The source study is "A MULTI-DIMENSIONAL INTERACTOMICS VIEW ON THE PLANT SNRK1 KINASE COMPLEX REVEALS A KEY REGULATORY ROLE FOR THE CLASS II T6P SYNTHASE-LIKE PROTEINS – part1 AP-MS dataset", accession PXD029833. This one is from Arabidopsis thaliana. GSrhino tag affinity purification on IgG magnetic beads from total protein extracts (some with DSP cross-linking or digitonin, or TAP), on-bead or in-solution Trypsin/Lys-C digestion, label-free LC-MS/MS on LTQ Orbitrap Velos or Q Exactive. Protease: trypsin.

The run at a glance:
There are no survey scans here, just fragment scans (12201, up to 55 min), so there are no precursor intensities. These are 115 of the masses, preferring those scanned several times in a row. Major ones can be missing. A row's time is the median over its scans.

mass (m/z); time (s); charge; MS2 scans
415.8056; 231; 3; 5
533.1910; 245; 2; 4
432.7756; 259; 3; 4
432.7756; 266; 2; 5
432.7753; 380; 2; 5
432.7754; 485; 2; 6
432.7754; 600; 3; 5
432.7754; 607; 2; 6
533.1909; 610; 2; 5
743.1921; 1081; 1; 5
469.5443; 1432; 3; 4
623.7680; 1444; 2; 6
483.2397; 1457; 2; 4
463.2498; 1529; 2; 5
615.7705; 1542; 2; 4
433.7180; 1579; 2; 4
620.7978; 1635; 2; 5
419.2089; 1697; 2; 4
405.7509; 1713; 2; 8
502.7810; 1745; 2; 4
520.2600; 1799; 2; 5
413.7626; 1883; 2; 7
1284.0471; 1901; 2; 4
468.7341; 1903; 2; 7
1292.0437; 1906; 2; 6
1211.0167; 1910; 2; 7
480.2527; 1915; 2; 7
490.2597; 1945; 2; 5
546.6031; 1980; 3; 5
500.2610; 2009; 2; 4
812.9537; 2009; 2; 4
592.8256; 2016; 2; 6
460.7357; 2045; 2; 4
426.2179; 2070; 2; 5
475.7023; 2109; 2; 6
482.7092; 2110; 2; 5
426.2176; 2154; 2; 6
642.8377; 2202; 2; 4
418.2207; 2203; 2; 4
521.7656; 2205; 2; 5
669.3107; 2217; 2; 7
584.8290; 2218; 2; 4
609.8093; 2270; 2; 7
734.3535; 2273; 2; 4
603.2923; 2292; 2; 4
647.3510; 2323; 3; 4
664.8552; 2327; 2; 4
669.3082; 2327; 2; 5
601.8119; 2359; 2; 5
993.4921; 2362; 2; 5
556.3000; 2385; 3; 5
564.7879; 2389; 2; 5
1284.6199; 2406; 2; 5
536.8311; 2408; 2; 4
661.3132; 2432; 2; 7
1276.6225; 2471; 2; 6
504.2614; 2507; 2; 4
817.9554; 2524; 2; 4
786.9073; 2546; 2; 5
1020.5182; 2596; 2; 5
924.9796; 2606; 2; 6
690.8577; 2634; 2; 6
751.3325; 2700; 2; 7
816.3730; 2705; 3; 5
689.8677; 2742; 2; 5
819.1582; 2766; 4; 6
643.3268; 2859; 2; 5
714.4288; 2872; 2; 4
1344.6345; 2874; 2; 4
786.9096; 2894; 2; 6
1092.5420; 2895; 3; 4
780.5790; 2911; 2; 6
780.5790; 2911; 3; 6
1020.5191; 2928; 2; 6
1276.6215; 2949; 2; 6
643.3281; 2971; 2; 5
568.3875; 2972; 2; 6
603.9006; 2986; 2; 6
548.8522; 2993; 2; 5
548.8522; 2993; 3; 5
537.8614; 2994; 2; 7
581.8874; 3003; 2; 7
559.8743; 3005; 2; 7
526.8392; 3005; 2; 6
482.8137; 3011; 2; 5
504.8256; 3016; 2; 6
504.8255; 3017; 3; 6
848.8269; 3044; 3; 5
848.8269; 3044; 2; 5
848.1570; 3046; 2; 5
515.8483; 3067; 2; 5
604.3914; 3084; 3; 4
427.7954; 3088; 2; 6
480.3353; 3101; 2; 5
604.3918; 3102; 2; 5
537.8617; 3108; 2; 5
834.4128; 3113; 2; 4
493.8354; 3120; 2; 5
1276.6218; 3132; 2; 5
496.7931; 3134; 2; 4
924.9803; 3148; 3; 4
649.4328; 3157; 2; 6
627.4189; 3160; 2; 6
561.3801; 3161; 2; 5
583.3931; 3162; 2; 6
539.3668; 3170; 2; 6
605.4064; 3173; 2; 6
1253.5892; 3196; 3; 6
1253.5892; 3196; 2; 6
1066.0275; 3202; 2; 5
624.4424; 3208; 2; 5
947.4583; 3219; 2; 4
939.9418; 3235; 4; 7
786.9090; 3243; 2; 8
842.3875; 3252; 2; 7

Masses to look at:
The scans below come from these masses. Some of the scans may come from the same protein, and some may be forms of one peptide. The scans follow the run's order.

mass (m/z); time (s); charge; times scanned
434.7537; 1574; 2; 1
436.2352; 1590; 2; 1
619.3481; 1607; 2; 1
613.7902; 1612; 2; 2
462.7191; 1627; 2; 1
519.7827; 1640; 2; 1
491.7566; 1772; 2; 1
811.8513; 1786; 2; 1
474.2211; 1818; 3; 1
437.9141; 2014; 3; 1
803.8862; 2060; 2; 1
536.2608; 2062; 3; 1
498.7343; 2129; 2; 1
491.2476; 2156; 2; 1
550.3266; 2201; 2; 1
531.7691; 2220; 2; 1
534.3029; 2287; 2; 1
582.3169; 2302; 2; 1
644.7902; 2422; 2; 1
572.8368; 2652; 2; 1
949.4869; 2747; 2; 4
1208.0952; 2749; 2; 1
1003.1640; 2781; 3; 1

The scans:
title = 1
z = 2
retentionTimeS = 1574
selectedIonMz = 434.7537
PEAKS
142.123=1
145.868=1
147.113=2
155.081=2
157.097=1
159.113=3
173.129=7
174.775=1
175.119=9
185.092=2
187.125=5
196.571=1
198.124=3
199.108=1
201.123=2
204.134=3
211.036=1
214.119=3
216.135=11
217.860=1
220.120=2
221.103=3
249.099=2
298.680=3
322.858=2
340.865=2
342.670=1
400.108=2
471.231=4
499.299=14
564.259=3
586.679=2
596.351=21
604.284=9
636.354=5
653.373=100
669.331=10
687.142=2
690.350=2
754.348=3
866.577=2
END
Annotated peaks:
- 155.081: internal GP
- 175.119: y1
- 198.124: b2-H2O
- 199.108: b2-NH3
- 216.135: b2
- 298.680: y5++
- 499.299: y4
- 596.351: y5
- 636.354: y6-NH3
- 653.373: y6
Call: SKGPPVQR
Confidence: good
Protein: U1-type domain-containing protein (C24_LOCUS11720, A0A5S9XA42)

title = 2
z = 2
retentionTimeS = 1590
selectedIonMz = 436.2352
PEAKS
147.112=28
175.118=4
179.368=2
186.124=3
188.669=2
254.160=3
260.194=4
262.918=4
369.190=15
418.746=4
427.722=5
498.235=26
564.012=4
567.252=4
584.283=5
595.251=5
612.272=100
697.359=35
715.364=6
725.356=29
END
Annotated peaks:
- 147.112: y1
- 254.160: b2
- 260.194: y2
- 369.190: b3
- 427.722: p-NH3++
- 498.235: b4
- 595.251: b5-NH3
- 612.272: b5
- 697.359: y6-H2O
- 715.364: y6
- 725.356: b6
Call: RPDENIK
Confidence: firm
Protein: GTP-binding protein At2g22870 (EMB2001, O81004)

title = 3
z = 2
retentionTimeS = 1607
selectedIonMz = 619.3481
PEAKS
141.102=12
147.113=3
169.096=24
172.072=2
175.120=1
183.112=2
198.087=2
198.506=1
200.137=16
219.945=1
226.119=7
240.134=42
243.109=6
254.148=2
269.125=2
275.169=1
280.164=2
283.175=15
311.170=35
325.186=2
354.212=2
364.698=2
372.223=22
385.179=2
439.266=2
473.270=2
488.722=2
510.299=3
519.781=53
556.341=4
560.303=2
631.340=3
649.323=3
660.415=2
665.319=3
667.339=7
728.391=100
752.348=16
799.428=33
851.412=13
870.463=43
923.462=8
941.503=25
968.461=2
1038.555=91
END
Annotated peaks:
- 141.102: internal PA-CO
- 147.113: y1
- 169.096: internal PA
- 183.112: b2-NH3
- 200.137: b2
- 226.119: internal PQ
- 240.134: internal PAA
- 275.169: y2
- 280.164: b3-NH3
- 311.170: internal PAAA
- 354.212: y3-H2O
- 364.698: y7++
- 372.223: y3
- 439.266: b5
- 473.270: y4
- 510.299: b6
- 519.781: y11++
- 560.303: y5
- 631.340: y6
- 728.391: y7
- 799.428: y8
- 870.463: y9
- 941.503: y10
- 1038.555: y11
Call: AKPAAAPASTPQK
Confidence: firm
Protein: Histone deacetylase HDT2 (HDT2, Q56WH4)

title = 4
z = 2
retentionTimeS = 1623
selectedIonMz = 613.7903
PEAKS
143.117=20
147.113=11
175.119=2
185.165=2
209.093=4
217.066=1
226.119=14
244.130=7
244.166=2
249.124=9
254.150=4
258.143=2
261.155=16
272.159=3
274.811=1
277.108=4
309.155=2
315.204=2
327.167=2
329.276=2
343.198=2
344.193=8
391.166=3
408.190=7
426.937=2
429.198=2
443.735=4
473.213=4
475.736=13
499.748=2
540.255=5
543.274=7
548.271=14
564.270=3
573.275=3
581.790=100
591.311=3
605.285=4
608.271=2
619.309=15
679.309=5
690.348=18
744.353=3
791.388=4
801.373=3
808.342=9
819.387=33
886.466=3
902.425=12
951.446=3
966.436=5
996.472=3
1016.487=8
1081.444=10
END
Annotated peaks:
- 147.113: y1
- 244.130: y2-NH3
- 244.166: internal EK[+14.0157]-CO
- 249.124: a2
- 254.150: internal EK[+14.0157]-H2O
- 261.155: y2
- 272.159: internal EK[+14.0157]
- 343.198: internal K[+14.0157]EA
- 344.193: y3-CH4SO
- 391.166: y3-NH3
- 408.190: y3
- 443.735: y8-CH4SO++
- 475.736: y8++
- 540.255: y9++
- 548.271: b4
- 581.790: p-CH4SO++
- 591.311: a5
- 608.271: y5
- 619.309: b5
- 679.309: y6
- 690.348: b6
- 744.353: y7-CH4SO
- 791.388: a7
- 801.373: b7-H2O
- 808.342: y7
- 819.387: b7
- 886.466: y8-CH4SO
- 902.425: b8-CH4SO
Call: FEK[+14.0157]EAAEM[+15.9949]NK
Confidence: good
Protein: Elongation factor 1-alpha 1 (A1, P0DH99)

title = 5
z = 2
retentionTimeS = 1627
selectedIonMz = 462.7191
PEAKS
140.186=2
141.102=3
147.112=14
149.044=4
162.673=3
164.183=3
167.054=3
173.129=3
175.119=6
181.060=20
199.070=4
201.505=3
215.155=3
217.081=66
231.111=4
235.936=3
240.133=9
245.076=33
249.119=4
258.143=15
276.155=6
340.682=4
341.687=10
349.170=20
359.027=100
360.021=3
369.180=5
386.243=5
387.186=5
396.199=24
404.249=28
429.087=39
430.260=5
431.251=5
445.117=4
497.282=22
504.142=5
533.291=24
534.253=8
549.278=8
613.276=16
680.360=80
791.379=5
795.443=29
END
Annotated peaks:
- 147.112: y1
- 217.081: a2
- 245.076: b2
- 258.143: y2-H2O
- 276.155: y2
- 340.682: y5++
- 386.243: y3-H2O
- 387.186: internal EKE
- 396.199: y6-H2O++
- 404.249: y3
- 533.291: y4
- 534.253: internal EFEK
- 680.360: y5
Call: DEFEKEK
Confidence: good
Protein: 26S proteasome non-ATPase regulatory subunit 12 homolog A (RPN5A, Q9FIB6)

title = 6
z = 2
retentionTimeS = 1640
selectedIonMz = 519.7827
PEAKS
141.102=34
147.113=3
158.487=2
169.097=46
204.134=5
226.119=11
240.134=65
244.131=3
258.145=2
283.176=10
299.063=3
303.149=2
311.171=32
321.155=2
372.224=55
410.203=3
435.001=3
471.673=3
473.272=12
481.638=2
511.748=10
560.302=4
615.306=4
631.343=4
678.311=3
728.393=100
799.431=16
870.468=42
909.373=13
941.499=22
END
Relative to scan 3, the neutral mass is about 199.13 Da lighter. Recurring here: that scan's y3, y4, y5, y6, y7, y8, y9 and y10. Moved by the same mass: that scan's b5 to 240.134 (b3 here), b6 to 311.171 (b4 here).
Annotated peaks:
- 141.102: a2
- 147.113: y1
- 169.097: b2
- 226.119: internal PQ
- 240.134: b3
- 258.145: y2-NH3
- 283.176: a4
- 311.171: b4
- 372.224: y3
- 473.272: y4
- 560.302: y5
- 631.343: y6
- 728.393: y7
- 799.431: y8
- 870.468: y9
- 941.499: y10
Call: PAAAPASTPQK
Confidence: firm
Protein: Histone deacetylase HDT2 (HDT2, Q56WH4)

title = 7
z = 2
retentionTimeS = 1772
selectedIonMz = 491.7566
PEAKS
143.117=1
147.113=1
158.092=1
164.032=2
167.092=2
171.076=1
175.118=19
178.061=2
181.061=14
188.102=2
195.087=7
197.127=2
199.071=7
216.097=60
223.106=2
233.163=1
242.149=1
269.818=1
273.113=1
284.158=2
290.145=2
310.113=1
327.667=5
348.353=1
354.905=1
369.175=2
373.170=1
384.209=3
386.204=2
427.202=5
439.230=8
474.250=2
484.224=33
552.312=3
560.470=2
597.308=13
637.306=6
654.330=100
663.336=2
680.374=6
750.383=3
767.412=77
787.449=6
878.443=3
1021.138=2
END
Annotated peaks:
- 158.092: y1-NH3
- 167.092: internal GH-CO
- 175.118: y1
- 188.102: a2
- 195.087: internal GH
- 199.071: b2-NH3
- 216.097: b2
- 242.149: internal QI
- 290.145: y2
- 310.113: internal GHD
- 327.667: y6++
- 369.175: b4-NH3
- 384.209: y7++
- 386.204: b4
- 427.202: y3
- 439.230: y8-H2O++
- 484.224: y4
- 597.308: y5
- 637.306: y6-NH3
- 654.330: y6
- 750.383: y7-NH3
- 767.412: y7
- 878.443: y8-NH3
Call: SQIGLGHDR
Confidence: firm
Protein: Vacuolar-sorting protein BRO1 (BRO1, F4HXZ1)

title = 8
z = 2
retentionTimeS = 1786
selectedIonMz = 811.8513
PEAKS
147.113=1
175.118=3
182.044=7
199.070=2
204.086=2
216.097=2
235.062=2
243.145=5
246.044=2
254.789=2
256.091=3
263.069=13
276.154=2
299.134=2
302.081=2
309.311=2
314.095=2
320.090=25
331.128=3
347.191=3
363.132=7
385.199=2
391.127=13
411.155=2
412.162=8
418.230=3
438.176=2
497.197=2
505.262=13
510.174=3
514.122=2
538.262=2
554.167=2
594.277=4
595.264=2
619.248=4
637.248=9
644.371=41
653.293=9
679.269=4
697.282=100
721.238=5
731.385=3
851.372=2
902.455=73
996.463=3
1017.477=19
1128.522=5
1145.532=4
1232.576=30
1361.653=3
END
Annotated peaks:
- 147.113: y1
- 199.070: b2-CH4SO
- 216.097: internal SQ
- 256.091: b3-CH4SO
- 263.069: b2
- 276.154: y2
- 299.134: internal PSGG
- 302.081: b3-H2O
- 320.090: b3
- 347.191: y3
- 363.132: a4
- 391.127: b4
- 418.230: y4
- 505.262: y5
- 721.238: b7
- 902.455: y10
- 1017.477: y11
- 1128.522: y12-NH3
- 1145.532: y12
- 1232.576: y13
Call: DM[+15.9949]GASQDPSGGVSAAEK
Confidence: firm
Protein: Polyadenylate-binding protein 1 (PABN1, Q93VI4)

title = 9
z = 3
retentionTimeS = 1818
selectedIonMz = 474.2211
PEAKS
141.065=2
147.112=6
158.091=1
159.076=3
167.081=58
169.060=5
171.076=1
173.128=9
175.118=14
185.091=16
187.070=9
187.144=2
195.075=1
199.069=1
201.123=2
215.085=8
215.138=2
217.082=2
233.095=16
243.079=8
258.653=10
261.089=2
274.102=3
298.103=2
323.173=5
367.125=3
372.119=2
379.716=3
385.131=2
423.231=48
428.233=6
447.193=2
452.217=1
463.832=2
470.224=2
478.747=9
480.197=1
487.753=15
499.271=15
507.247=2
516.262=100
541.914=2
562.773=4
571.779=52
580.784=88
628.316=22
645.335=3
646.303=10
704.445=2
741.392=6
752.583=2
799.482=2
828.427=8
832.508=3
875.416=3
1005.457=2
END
Annotated peaks:
- 158.091: y1-NH3
- 159.076: internal EG-CO
- 169.060: internal EG-H2O
- 173.128: internal SL-CO
- 175.118: y1
- 187.070: internal EG
- 199.069: internal ES-H2O
- 201.123: internal SL
- 217.082: internal ES
- 233.095: a2
- 243.079: b2-H2O
- 258.653: y4++
- 261.089: b2
- 274.102: internal GES
- 323.173: y5++
- 372.119: b3-H2O
- 379.716: y6++
- 423.231: y7++
- 428.233: y3-NH3
- 478.747: y8-H2O++
- 487.753: y8++
- 499.271: y4-NH3
- 516.262: y9++
- 571.779: y10-H2O++
- 580.784: y10++
- 628.316: y5-NH3
- 645.335: y5
- 646.303: y11++
- 741.392: y6-NH3
- 828.427: y7-NH3
Call: EMEGESLEANRR
Confidence: firm
Protein: Pentatricopeptide repeat-containing protein At1g80270, mitochondrial (At1g80270, Q9C977)

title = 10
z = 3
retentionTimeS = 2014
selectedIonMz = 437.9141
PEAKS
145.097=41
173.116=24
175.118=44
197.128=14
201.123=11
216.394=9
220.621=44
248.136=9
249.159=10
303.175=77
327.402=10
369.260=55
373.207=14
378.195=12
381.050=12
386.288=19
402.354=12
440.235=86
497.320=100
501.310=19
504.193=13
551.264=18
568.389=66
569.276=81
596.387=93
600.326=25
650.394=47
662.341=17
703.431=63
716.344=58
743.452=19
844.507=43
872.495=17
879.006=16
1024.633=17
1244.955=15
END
Annotated peaks:
- 175.118: y1
- 220.621: y4++
- 249.159: b4++
- 303.175: y3
- 369.260: b3
- 440.235: y4
- 497.320: b4
- 551.264: y5-H2O
- 568.389: a5
- 569.276: y5
- 596.387: b5
- 716.344: y6
- 743.452: b6
- 872.495: b7
Call: RVIQVFEHGAR
Confidence: firm
Protein: Cleavage and polyadenylation specificity factor subunit 1 (CPSF160, Q9FGR0)

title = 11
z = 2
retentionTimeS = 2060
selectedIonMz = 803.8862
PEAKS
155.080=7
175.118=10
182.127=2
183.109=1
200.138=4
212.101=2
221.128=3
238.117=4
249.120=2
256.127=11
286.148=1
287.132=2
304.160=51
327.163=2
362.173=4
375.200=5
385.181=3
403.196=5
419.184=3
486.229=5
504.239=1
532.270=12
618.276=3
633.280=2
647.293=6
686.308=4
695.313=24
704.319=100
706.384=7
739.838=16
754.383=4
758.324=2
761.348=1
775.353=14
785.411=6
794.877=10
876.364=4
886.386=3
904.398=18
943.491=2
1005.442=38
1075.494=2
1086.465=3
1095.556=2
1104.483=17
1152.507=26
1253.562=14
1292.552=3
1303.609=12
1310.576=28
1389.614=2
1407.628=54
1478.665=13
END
Annotated peaks:
- 155.080: internal PG
- 175.118: y1
- 182.127: b2-H2O
- 183.109: b2-NH3
- 200.138: b2
- 221.128: internal TF-CO
- 238.117: internal PGT-H2O
- 249.120: internal TF
- 256.127: internal PGT
- 286.148: y2-H2O
- 287.132: y2-NH3
- 304.160: y2
- 327.163: internal APGT
- 403.196: internal PGTF
- 419.184: y3
- 504.239: internal PGTFT
- 532.270: y4
- 618.276: y10-H2O++
- 633.280: internal PGTFTE
- 647.293: y5
- 695.313: y12-H2O++
- 704.319: y12++
- 739.838: y13++
- 758.324: y6-NH3
- 775.353: y6
- 794.877: p-H2O++
- 886.386: y7-H2O
- 904.398: y7
- 1005.442: y8
- 1075.494: b10
- 1152.507: y9
- 1253.562: y10
- 1303.609: b12
- 1310.576: y11
- 1389.614: y12-H2O
- 1407.628: y12
- 1478.665: y13
Call: KAPGTFTEQDLDER
Confidence: firm
Protein: U1-type domain-containing protein (C24_LOCUS11720, A0A5S9XA42)

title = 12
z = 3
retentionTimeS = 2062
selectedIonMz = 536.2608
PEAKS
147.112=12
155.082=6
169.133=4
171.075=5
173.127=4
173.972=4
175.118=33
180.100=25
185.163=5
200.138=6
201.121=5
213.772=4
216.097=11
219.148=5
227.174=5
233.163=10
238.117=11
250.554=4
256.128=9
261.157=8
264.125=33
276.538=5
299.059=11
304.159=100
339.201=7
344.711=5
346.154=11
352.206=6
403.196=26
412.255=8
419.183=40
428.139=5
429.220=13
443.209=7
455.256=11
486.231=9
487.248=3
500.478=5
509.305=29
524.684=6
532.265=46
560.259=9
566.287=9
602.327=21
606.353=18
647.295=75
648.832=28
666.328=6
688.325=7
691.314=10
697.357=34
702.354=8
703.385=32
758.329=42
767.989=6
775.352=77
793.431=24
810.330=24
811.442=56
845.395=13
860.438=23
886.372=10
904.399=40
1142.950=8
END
The same neutral mass as scan 11, at another charge and at about the same time. The peaks in common include scan 11's b2, y1, y2, y3, y4, y5, y6 and y7.
Annotated peaks:
- 155.082: internal PG
- 175.118: y1
- 200.138: b2
- 238.117: internal PGT-H2O
- 256.128: internal PGT
- 304.159: y2
- 403.196: internal PGTF
- 419.183: y3
- 455.256: b5
- 532.265: y4
- 602.327: b6
- 647.295: y5
- 758.329: y6-NH3
- 775.352: y6
- 886.372: y7-H2O
- 904.399: y7
Call: KAPGTFTEQDLDER
Confidence: firm
Protein: U1-type domain-containing protein (C24_LOCUS11720, A0A5S9XA42)

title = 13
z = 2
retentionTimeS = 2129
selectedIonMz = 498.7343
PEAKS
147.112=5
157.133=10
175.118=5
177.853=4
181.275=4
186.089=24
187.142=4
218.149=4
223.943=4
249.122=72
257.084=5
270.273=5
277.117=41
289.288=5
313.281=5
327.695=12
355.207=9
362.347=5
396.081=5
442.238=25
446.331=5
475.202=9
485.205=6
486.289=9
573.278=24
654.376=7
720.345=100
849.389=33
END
Annotated peaks:
- 147.112: y1
- 218.149: y2
- 249.122: a2
- 277.117: b2
- 355.207: y3
- 442.238: y4
- 573.278: y5
- 720.345: y6
- 849.389: y7
Call: FEFMSHAK
Confidence: firm
Protein: 26S proteasome non-ATPase regulatory subunit 1 homolog A (RPN2A, O48844) (or a close relative)

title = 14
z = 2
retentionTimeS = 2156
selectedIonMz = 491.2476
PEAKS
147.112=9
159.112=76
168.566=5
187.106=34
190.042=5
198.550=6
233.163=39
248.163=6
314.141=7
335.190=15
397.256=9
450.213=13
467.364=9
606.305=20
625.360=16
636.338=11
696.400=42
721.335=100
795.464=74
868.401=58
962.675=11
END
Annotated peaks:
- 147.112: y1
- 233.163: a2
- 248.163: y2
- 335.190: y3
- 450.213: y4
- 606.305: y6
- 721.335: y7
- 868.401: y8
Call: LFDGVDSTK
Confidence: firm
Protein: Cleavage and polyadenylation specificity factor subunit 1 (CPSF160, Q9FGR0)

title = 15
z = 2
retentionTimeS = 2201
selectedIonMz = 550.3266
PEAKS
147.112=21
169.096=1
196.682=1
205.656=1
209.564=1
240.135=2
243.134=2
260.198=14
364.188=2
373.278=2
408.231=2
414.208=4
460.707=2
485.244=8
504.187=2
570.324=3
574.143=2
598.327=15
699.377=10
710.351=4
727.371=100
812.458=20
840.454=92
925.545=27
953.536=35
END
Annotated peaks:
- 147.112: y1
- 243.134: internal EI
- 260.198: y2
- 364.188: b6++
- 373.278: y3
- 598.327: b5
- 699.377: a6
- 727.371: b6
- 812.458: a7
- 840.454: b7
- 925.545: a8
- 953.536: b8
Call: NVVREEILK
Confidence: fair
Protein: Integrase catalytic domain-containing protein (AXX17_ATUG02310, A0A178U5W3), if the peptide is right

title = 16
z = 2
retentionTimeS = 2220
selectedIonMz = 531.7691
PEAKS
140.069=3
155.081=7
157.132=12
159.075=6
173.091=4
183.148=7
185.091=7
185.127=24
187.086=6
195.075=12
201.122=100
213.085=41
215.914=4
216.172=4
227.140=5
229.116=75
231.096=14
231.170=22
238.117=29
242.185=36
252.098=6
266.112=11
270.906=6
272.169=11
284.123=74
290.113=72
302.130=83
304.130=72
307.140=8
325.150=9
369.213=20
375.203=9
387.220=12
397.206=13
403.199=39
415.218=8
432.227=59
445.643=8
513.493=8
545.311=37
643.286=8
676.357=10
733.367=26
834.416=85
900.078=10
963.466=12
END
Annotated peaks:
- 155.081: internal PG
- 159.075: internal TG
- 201.122: a2
- 213.085: internal ET-H2O
- 229.116: b2
- 231.096: internal ET
- 242.185: internal IK
- 290.113: internal TGM
- 304.130: y3
- 403.199: internal TGMI
- 432.227: y4
- 545.311: y5
- 676.357: y6
- 733.367: y7
- 834.416: y8
- 963.466: y9
Call: VETGMIKPGM
Confidence: firm
Protein: Elongation factor 1-alpha 1 (A1, P0DH99)

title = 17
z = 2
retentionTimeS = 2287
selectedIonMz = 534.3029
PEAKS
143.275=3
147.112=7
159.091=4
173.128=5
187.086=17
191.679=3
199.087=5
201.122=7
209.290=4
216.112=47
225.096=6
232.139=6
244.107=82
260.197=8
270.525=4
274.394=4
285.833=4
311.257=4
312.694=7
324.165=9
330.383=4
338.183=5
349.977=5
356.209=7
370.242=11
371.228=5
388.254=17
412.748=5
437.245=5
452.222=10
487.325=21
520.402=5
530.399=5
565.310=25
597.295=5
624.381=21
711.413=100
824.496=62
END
Annotated peaks:
- 147.112: y1
- 159.091: W immonium
- 173.128: internal IS-CO
- 201.122: internal IS
- 216.112: a2
- 225.096: internal SH
- 244.107: b2
- 260.197: y2
- 312.694: y5++
- 324.165: internal SHV
- 338.183: internal ISH
- 356.209: y6++
- 370.242: y3-H2O
- 371.228: y3-NH3
- 388.254: y3
- 412.748: y7++
- 452.222: internal SHVQ
- 487.325: y4
- 624.381: y5
- 711.413: y6
- 824.496: y7
Call: GWISHVQLK
Confidence: firm
Protein: Vacuolar-sorting protein BRO1 (BRO1, F4HXZ1)

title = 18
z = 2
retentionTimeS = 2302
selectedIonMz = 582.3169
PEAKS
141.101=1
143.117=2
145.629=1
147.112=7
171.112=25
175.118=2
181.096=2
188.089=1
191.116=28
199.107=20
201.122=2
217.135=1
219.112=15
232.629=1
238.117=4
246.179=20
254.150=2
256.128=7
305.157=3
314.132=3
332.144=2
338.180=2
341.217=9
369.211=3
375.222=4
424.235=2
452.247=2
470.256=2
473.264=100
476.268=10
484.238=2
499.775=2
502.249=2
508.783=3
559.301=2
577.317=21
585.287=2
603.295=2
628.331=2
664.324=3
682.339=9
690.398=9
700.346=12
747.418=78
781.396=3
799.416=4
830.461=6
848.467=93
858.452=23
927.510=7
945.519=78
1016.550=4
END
Annotated peaks:
- 143.117: internal GL-CO
- 147.112: y1
- 171.112: internal GL
- 181.096: internal PT-H2O
- 191.116: a2
- 199.107: internal PT
- 219.112: b2
- 238.117: internal PTG-H2O
- 246.179: y2
- 256.128: internal PTG
- 314.132: internal TTE-H2O
- 332.144: internal TTE
- 369.211: internal PTGL
- 375.222: y3
- 470.256: internal PTGLT
- 473.264: y9++
- 476.268: y4
- 499.775: y10-H2O++
- 508.783: y10++
- 559.301: y5-H2O
- 577.317: y5
- 690.398: y6
- 747.418: y7
- 830.461: y8-H2O
- 848.467: y8
- 927.510: y9-H2O
- 945.519: y9
- 1016.550: y10
Call: FAPTGLTTEVK
Confidence: firm
Protein: Elongation factor 1-alpha 1 (A1, P0DH99)

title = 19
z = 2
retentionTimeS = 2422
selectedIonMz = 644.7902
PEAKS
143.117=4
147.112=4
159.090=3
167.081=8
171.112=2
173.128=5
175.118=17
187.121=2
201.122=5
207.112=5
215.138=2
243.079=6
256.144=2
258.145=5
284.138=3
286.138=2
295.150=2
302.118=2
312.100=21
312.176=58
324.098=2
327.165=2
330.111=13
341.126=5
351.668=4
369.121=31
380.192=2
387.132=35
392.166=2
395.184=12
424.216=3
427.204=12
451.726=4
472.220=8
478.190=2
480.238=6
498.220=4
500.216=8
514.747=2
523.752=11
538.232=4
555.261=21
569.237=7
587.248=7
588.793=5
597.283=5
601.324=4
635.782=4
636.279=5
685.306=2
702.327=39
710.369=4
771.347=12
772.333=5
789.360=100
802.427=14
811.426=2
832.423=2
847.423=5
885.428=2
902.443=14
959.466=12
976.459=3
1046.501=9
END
Annotated peaks:
- 143.117: internal GL-CO
- 171.112: internal GL
- 173.128: internal LS-CO
- 175.118: y1
- 201.122: internal LS
- 243.079: b2
- 258.145: internal SGL
- 295.150: y2-NH3
- 302.118: a3
- 312.100: b3-H2O
- 312.176: y2
- 330.111: b3
- 351.668: y5++
- 369.121: b4-H2O
- 387.132: b4
- 395.184: y6++
- 427.204: y3
- 451.726: y7++
- 472.220: a5
- 478.190: internal SFQD
- 480.238: y8++
- 500.216: b5
- 514.747: y9-H2O++
- 523.752: y9++
- 538.232: y4-NH3
- 555.261: y4
- 569.237: b6-H2O
- 587.248: b6
- 635.782: p-H2O++
- 636.279: p-NH3++
- 685.306: y5-NH3
- 702.327: y5
- 771.347: y6-H2O
- 772.333: y6-NH3
- 789.360: y6
- 902.443: y7
- 959.466: y8
- 1046.501: y9
Call: [-17.0265]-QMSGLSFQDHR
Confidence: firm
Protein: Vacuolar-sorting protein BRO1 (BRO1, F4HXZ1)

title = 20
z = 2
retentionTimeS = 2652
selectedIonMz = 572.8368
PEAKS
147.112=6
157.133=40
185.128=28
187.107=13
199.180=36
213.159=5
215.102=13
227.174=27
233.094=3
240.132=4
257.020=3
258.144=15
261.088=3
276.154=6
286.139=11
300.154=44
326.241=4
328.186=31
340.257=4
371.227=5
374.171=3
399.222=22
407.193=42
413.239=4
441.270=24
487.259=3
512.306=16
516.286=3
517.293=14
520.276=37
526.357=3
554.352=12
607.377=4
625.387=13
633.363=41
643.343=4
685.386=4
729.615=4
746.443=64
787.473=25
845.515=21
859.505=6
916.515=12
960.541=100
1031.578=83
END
Annotated peaks:
- 147.112: y1
- 157.133: a2
- 185.128: b2
- 187.107: internal DV-CO
- 199.180: internal LL-CO
- 213.159: internal VL
- 215.102: internal DV
- 227.174: internal LL
- 233.094: internal ME-CO
- 258.144: y2-H2O
- 261.088: internal ME
- 276.154: y2
- 286.139: internal ADV
- 300.154: b3
- 326.241: internal VLL
- 328.186: internal DVL
- 340.257: internal LLL
- 371.227: a4
- 374.171: internal LME
- 399.222: b4
- 407.193: y3
- 441.270: internal DVLL
- 487.259: internal LLME
- 512.306: b5
- 516.286: y9++
- 520.276: y4
- 607.377: b6-H2O
- 625.387: b6
- 633.363: y5
- 746.443: y6
- 845.515: y7
- 960.541: y8
- 1031.578: y9
Call: IADVLLLMEK
Confidence: firm
Protein: Pentatricopeptide repeat-containing protein At1g80270, mitochondrial (At1g80270, Q9C977)

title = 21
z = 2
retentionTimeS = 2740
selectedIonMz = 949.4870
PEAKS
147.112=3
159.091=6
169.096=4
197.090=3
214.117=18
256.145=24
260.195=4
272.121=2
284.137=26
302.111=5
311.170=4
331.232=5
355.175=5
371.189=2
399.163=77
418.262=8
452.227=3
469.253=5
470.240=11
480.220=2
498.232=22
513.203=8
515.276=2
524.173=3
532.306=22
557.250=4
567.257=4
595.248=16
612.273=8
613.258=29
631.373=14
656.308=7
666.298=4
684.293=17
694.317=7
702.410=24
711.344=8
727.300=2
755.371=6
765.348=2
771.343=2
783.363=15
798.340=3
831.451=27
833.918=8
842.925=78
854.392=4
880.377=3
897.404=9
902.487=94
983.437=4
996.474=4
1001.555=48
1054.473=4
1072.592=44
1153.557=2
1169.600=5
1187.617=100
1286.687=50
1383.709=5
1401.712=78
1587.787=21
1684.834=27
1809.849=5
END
Annotated peaks:
- 147.112: y1
- 159.091: W immonium
- 197.090: b2-NH3
- 214.117: b2
- 256.145: internal PW-CO
- 260.195: y2
- 272.121: internal AEA
- 284.137: internal PW
- 302.111: internal WD
- 311.170: b3
- 331.232: y3
- 371.189: internal AVAE
- 399.163: internal PWD
- 418.262: y4
- 480.220: b4-NH3
- 498.232: internal PWDV
- 513.203: internal NPWD
- 515.276: y5-NH3
- 532.306: y5
- 595.248: b5-NH3
- 612.273: b5
- 613.258: internal PWDVD
- 631.373: y6
- 684.293: internal PWDVDA
- 694.317: b6-NH3
- 702.410: y7
- 711.344: b6
- 831.451: y8
- 833.918: y16-H2O++
- 842.925: y16++
- 880.377: b8-NH3
- 897.404: b8
- 902.487: y9
- 996.474: b9
- 1001.555: y10
- 1072.592: y11
- 1169.600: y12-H2O
- 1187.617: y12
- 1286.687: y13
- 1383.709: y14-H2O
- 1401.712: y14
- 1587.787: y15
- 1684.834: y16
Call: VNPWDVDAVAEAVNSALK
Confidence: firm
Protein: Probable alpha,alpha-trehalose-phosphate synthase [UDP-forming] 8 (TPS8, Q0WUI9)

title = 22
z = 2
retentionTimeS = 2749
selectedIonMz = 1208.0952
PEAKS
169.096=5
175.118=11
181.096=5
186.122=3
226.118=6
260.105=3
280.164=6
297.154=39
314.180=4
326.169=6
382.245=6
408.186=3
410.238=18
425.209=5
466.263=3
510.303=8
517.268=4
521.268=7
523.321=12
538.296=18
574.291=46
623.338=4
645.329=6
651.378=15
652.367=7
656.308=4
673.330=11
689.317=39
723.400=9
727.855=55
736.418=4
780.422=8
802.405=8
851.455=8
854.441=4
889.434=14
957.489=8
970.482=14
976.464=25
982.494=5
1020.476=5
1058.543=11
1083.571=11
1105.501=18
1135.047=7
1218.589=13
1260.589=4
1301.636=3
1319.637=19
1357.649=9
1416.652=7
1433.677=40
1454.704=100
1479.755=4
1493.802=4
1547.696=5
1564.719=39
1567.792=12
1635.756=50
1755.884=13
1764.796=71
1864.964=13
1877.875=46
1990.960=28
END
Annotated peaks:
- 169.096: internal AP
- 175.118: y1
- 226.118: b3
- 297.154: b4
- 408.186: b5-NH3
- 410.238: internal PAQL
- 425.209: b5
- 510.303: a6
- 517.268: y4
- 521.268: b6-NH3
- 523.321: internal PAQLI
- 538.296: b6
- 574.291: y5
- 651.378: b7
- 652.367: internal PAQLIE
- 689.317: y6
- 780.422: b8
- 802.405: y7
- 851.455: b9
- 889.434: y8
- 976.464: y9
- 982.494: b10
- 1105.501: y10
- 1135.047: y21-H2O++
- 1218.589: y11
- 1301.636: y12-H2O
- 1319.637: y12
- 1416.652: y13-NH3
- 1433.677: y13
- 1547.696: y14-NH3
- 1564.719: y14
- 1635.756: y15
- 1764.796: y16
- 1877.875: y17
- 1990.960: y18
Call: GAPAQLIEAMNTLESSIN[+0.9840]GNLDR
Confidence: firm
Protein: Vacuolar-sorting protein BRO1 (BRO1, F4HXZ1)

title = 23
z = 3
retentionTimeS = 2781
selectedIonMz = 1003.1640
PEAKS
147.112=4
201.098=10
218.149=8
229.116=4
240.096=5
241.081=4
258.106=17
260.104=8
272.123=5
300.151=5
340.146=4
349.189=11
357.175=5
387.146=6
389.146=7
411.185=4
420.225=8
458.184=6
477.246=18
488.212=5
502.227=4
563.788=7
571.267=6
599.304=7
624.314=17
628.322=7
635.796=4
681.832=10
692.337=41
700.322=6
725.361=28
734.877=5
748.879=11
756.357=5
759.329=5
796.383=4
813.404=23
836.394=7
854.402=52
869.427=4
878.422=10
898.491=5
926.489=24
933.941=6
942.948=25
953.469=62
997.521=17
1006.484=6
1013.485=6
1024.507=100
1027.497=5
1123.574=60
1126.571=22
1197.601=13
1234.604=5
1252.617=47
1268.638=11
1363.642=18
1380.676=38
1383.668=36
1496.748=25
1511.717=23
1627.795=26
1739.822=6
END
Annotated peaks:
- 147.112: y1
- 218.149: y2
- 229.116: internal DL
- 240.096: internal EQ-H2O
- 258.106: internal EQ
- 260.104: internal MQ
- 272.123: internal AEA
- 300.151: internal ADL
- 349.189: y3
- 357.175: internal QEV
- 387.146: internal EEQ
- 389.146: internal MQE
- 420.225: y4
- 477.246: y5
- 488.212: internal DLMQ
- 502.227: internal LMQE
- 563.788: b10++
- 599.304: b11++
- 624.314: y6
- 628.322: b5
- 681.832: y13-H2O++
- 692.337: b13++
- 725.361: y7
- 748.879: b14++
- 756.357: y14++
- 796.383: b7-NH3
- 813.404: b7
- 836.394: y8-H2O
- 854.402: y8
- 869.427: b16-H2O++
- 878.422: b16++
- 898.491: a8
- 926.489: b8
- 933.941: b17-H2O++
- 942.948: b17++
- 953.469: y9
- 997.521: b9
- 1024.507: y10
- 1123.574: y11
- 1126.571: b10
- 1197.601: b11
- 1234.604: y12-H2O
- 1252.617: y12
- 1268.638: b12
- 1363.642: y13-NH3
- 1380.676: y13
- 1383.668: b13
- 1496.748: b14
- 1511.717: y14
- 1627.795: b15
- 1739.822: y16
Call: IKEEQGQIAEAADLMQEVAVETFGAMAK
Confidence: firm
Protein: 26S proteasome non-ATPase regulatory subunit 12 homolog A (RPN5A, Q9FIB6)

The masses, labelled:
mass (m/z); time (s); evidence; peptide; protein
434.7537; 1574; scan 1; SKGPPVQR; U1-type domain-containing protein (A0A5S9XA42)
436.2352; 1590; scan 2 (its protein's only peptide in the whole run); RPDENIK; EMB2001 (rests on one peptide)
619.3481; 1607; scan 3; AKPAAAPASTPQK; HDT2
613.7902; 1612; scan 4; FEK[+14.0157]EAAEM[+15.9949]NK; A1
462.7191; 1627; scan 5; DEFEKEK; RPN5A
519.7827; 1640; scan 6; PAAAPASTPQK; HDT2
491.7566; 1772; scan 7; SQIGLGHDR; BRO1
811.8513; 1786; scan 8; DM[+15.9949]GASQDPSGGVSAAEK; PABN1
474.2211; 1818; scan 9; EMEGESLEANRR; At1g80270
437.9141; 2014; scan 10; RVIQVFEHGAR; CPSF160
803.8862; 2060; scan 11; KAPGTFTEQDLDER; U1-type domain-containing protein (A0A5S9XA42)
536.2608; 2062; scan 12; KAPGTFTEQDLDER; U1-type domain-containing protein (A0A5S9XA42)
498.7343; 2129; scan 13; FEFMSHAK; RPN2A (or a close relative)
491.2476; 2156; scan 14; LFDGVDSTK; CPSF160
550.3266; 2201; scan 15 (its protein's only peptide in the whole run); NVVREEILK (uncertain); Integrase catalytic domain-containing protein (A0A178U5W3), if the peptide is right (rests on one peptide)
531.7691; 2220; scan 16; VETGMIKPGM; A1
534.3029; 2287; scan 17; GWISHVQLK; BRO1
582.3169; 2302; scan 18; FAPTGLTTEVK; A1
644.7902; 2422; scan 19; [-17.0265]-QMSGLSFQDHR; BRO1
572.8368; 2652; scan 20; IADVLLLMEK; At1g80270
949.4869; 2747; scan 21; VNPWDVDAVAEAVNSALK; TPS8
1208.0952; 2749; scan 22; GAPAQLIEAMNTLESSIN[+0.9840]GNLDR; BRO1
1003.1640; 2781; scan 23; IKEEQGQIAEAADLMQEVAVETFGAMAK; RPN5A

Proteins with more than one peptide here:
- Scans 1, 11 and 12: 2 peptides of U1-type domain-containing protein (C24_LOCUS11720, A0A5S9XA42). These scans cover residues 42-49 and 136-149 of its 202 residues.
- Scans 3 and 6: 2 peptides of Histone deacetylase HDT2 (HDT2, Q56WH4). These scans cover residues 225-237 of its 306 residues.
- Scans 4, 16 and 18: 3 peptides of Elongation factor 1-alpha 1 (A1, P0DH99). These scans cover residues 42-51, 255-264 and 268-278 of its 449 residues.
- Scans 5 and 23: 2 peptides of 26S proteasome non-ATPase regulatory subunit 12 homolog A (RPN5A, Q9FIB6). These scans cover residues 119-146 and 316-322 of its 442 residues.
- Scans 7, 17, 19 and 22: 4 peptides of Vacuolar-sorting protein BRO1 (BRO1, F4HXZ1). These scans cover residues 133-141, 246-254, 299-321 and 721-731 of its 846 residues.
- Scans 9 and 20: 2 peptides of Pentatricopeptide repeat-containing protein At1g80270, mitochondrial (At1g80270, Q9C977). These scans cover residues 282-291 and 358-369 of its 596 residues.
- Scans 10 and 14: 2 peptides of Cleavage and polyadenylation specificity factor subunit 1 (CPSF160, Q9FGR0). These scans cover residues 650-660 and 878-886 of its 1442 residues.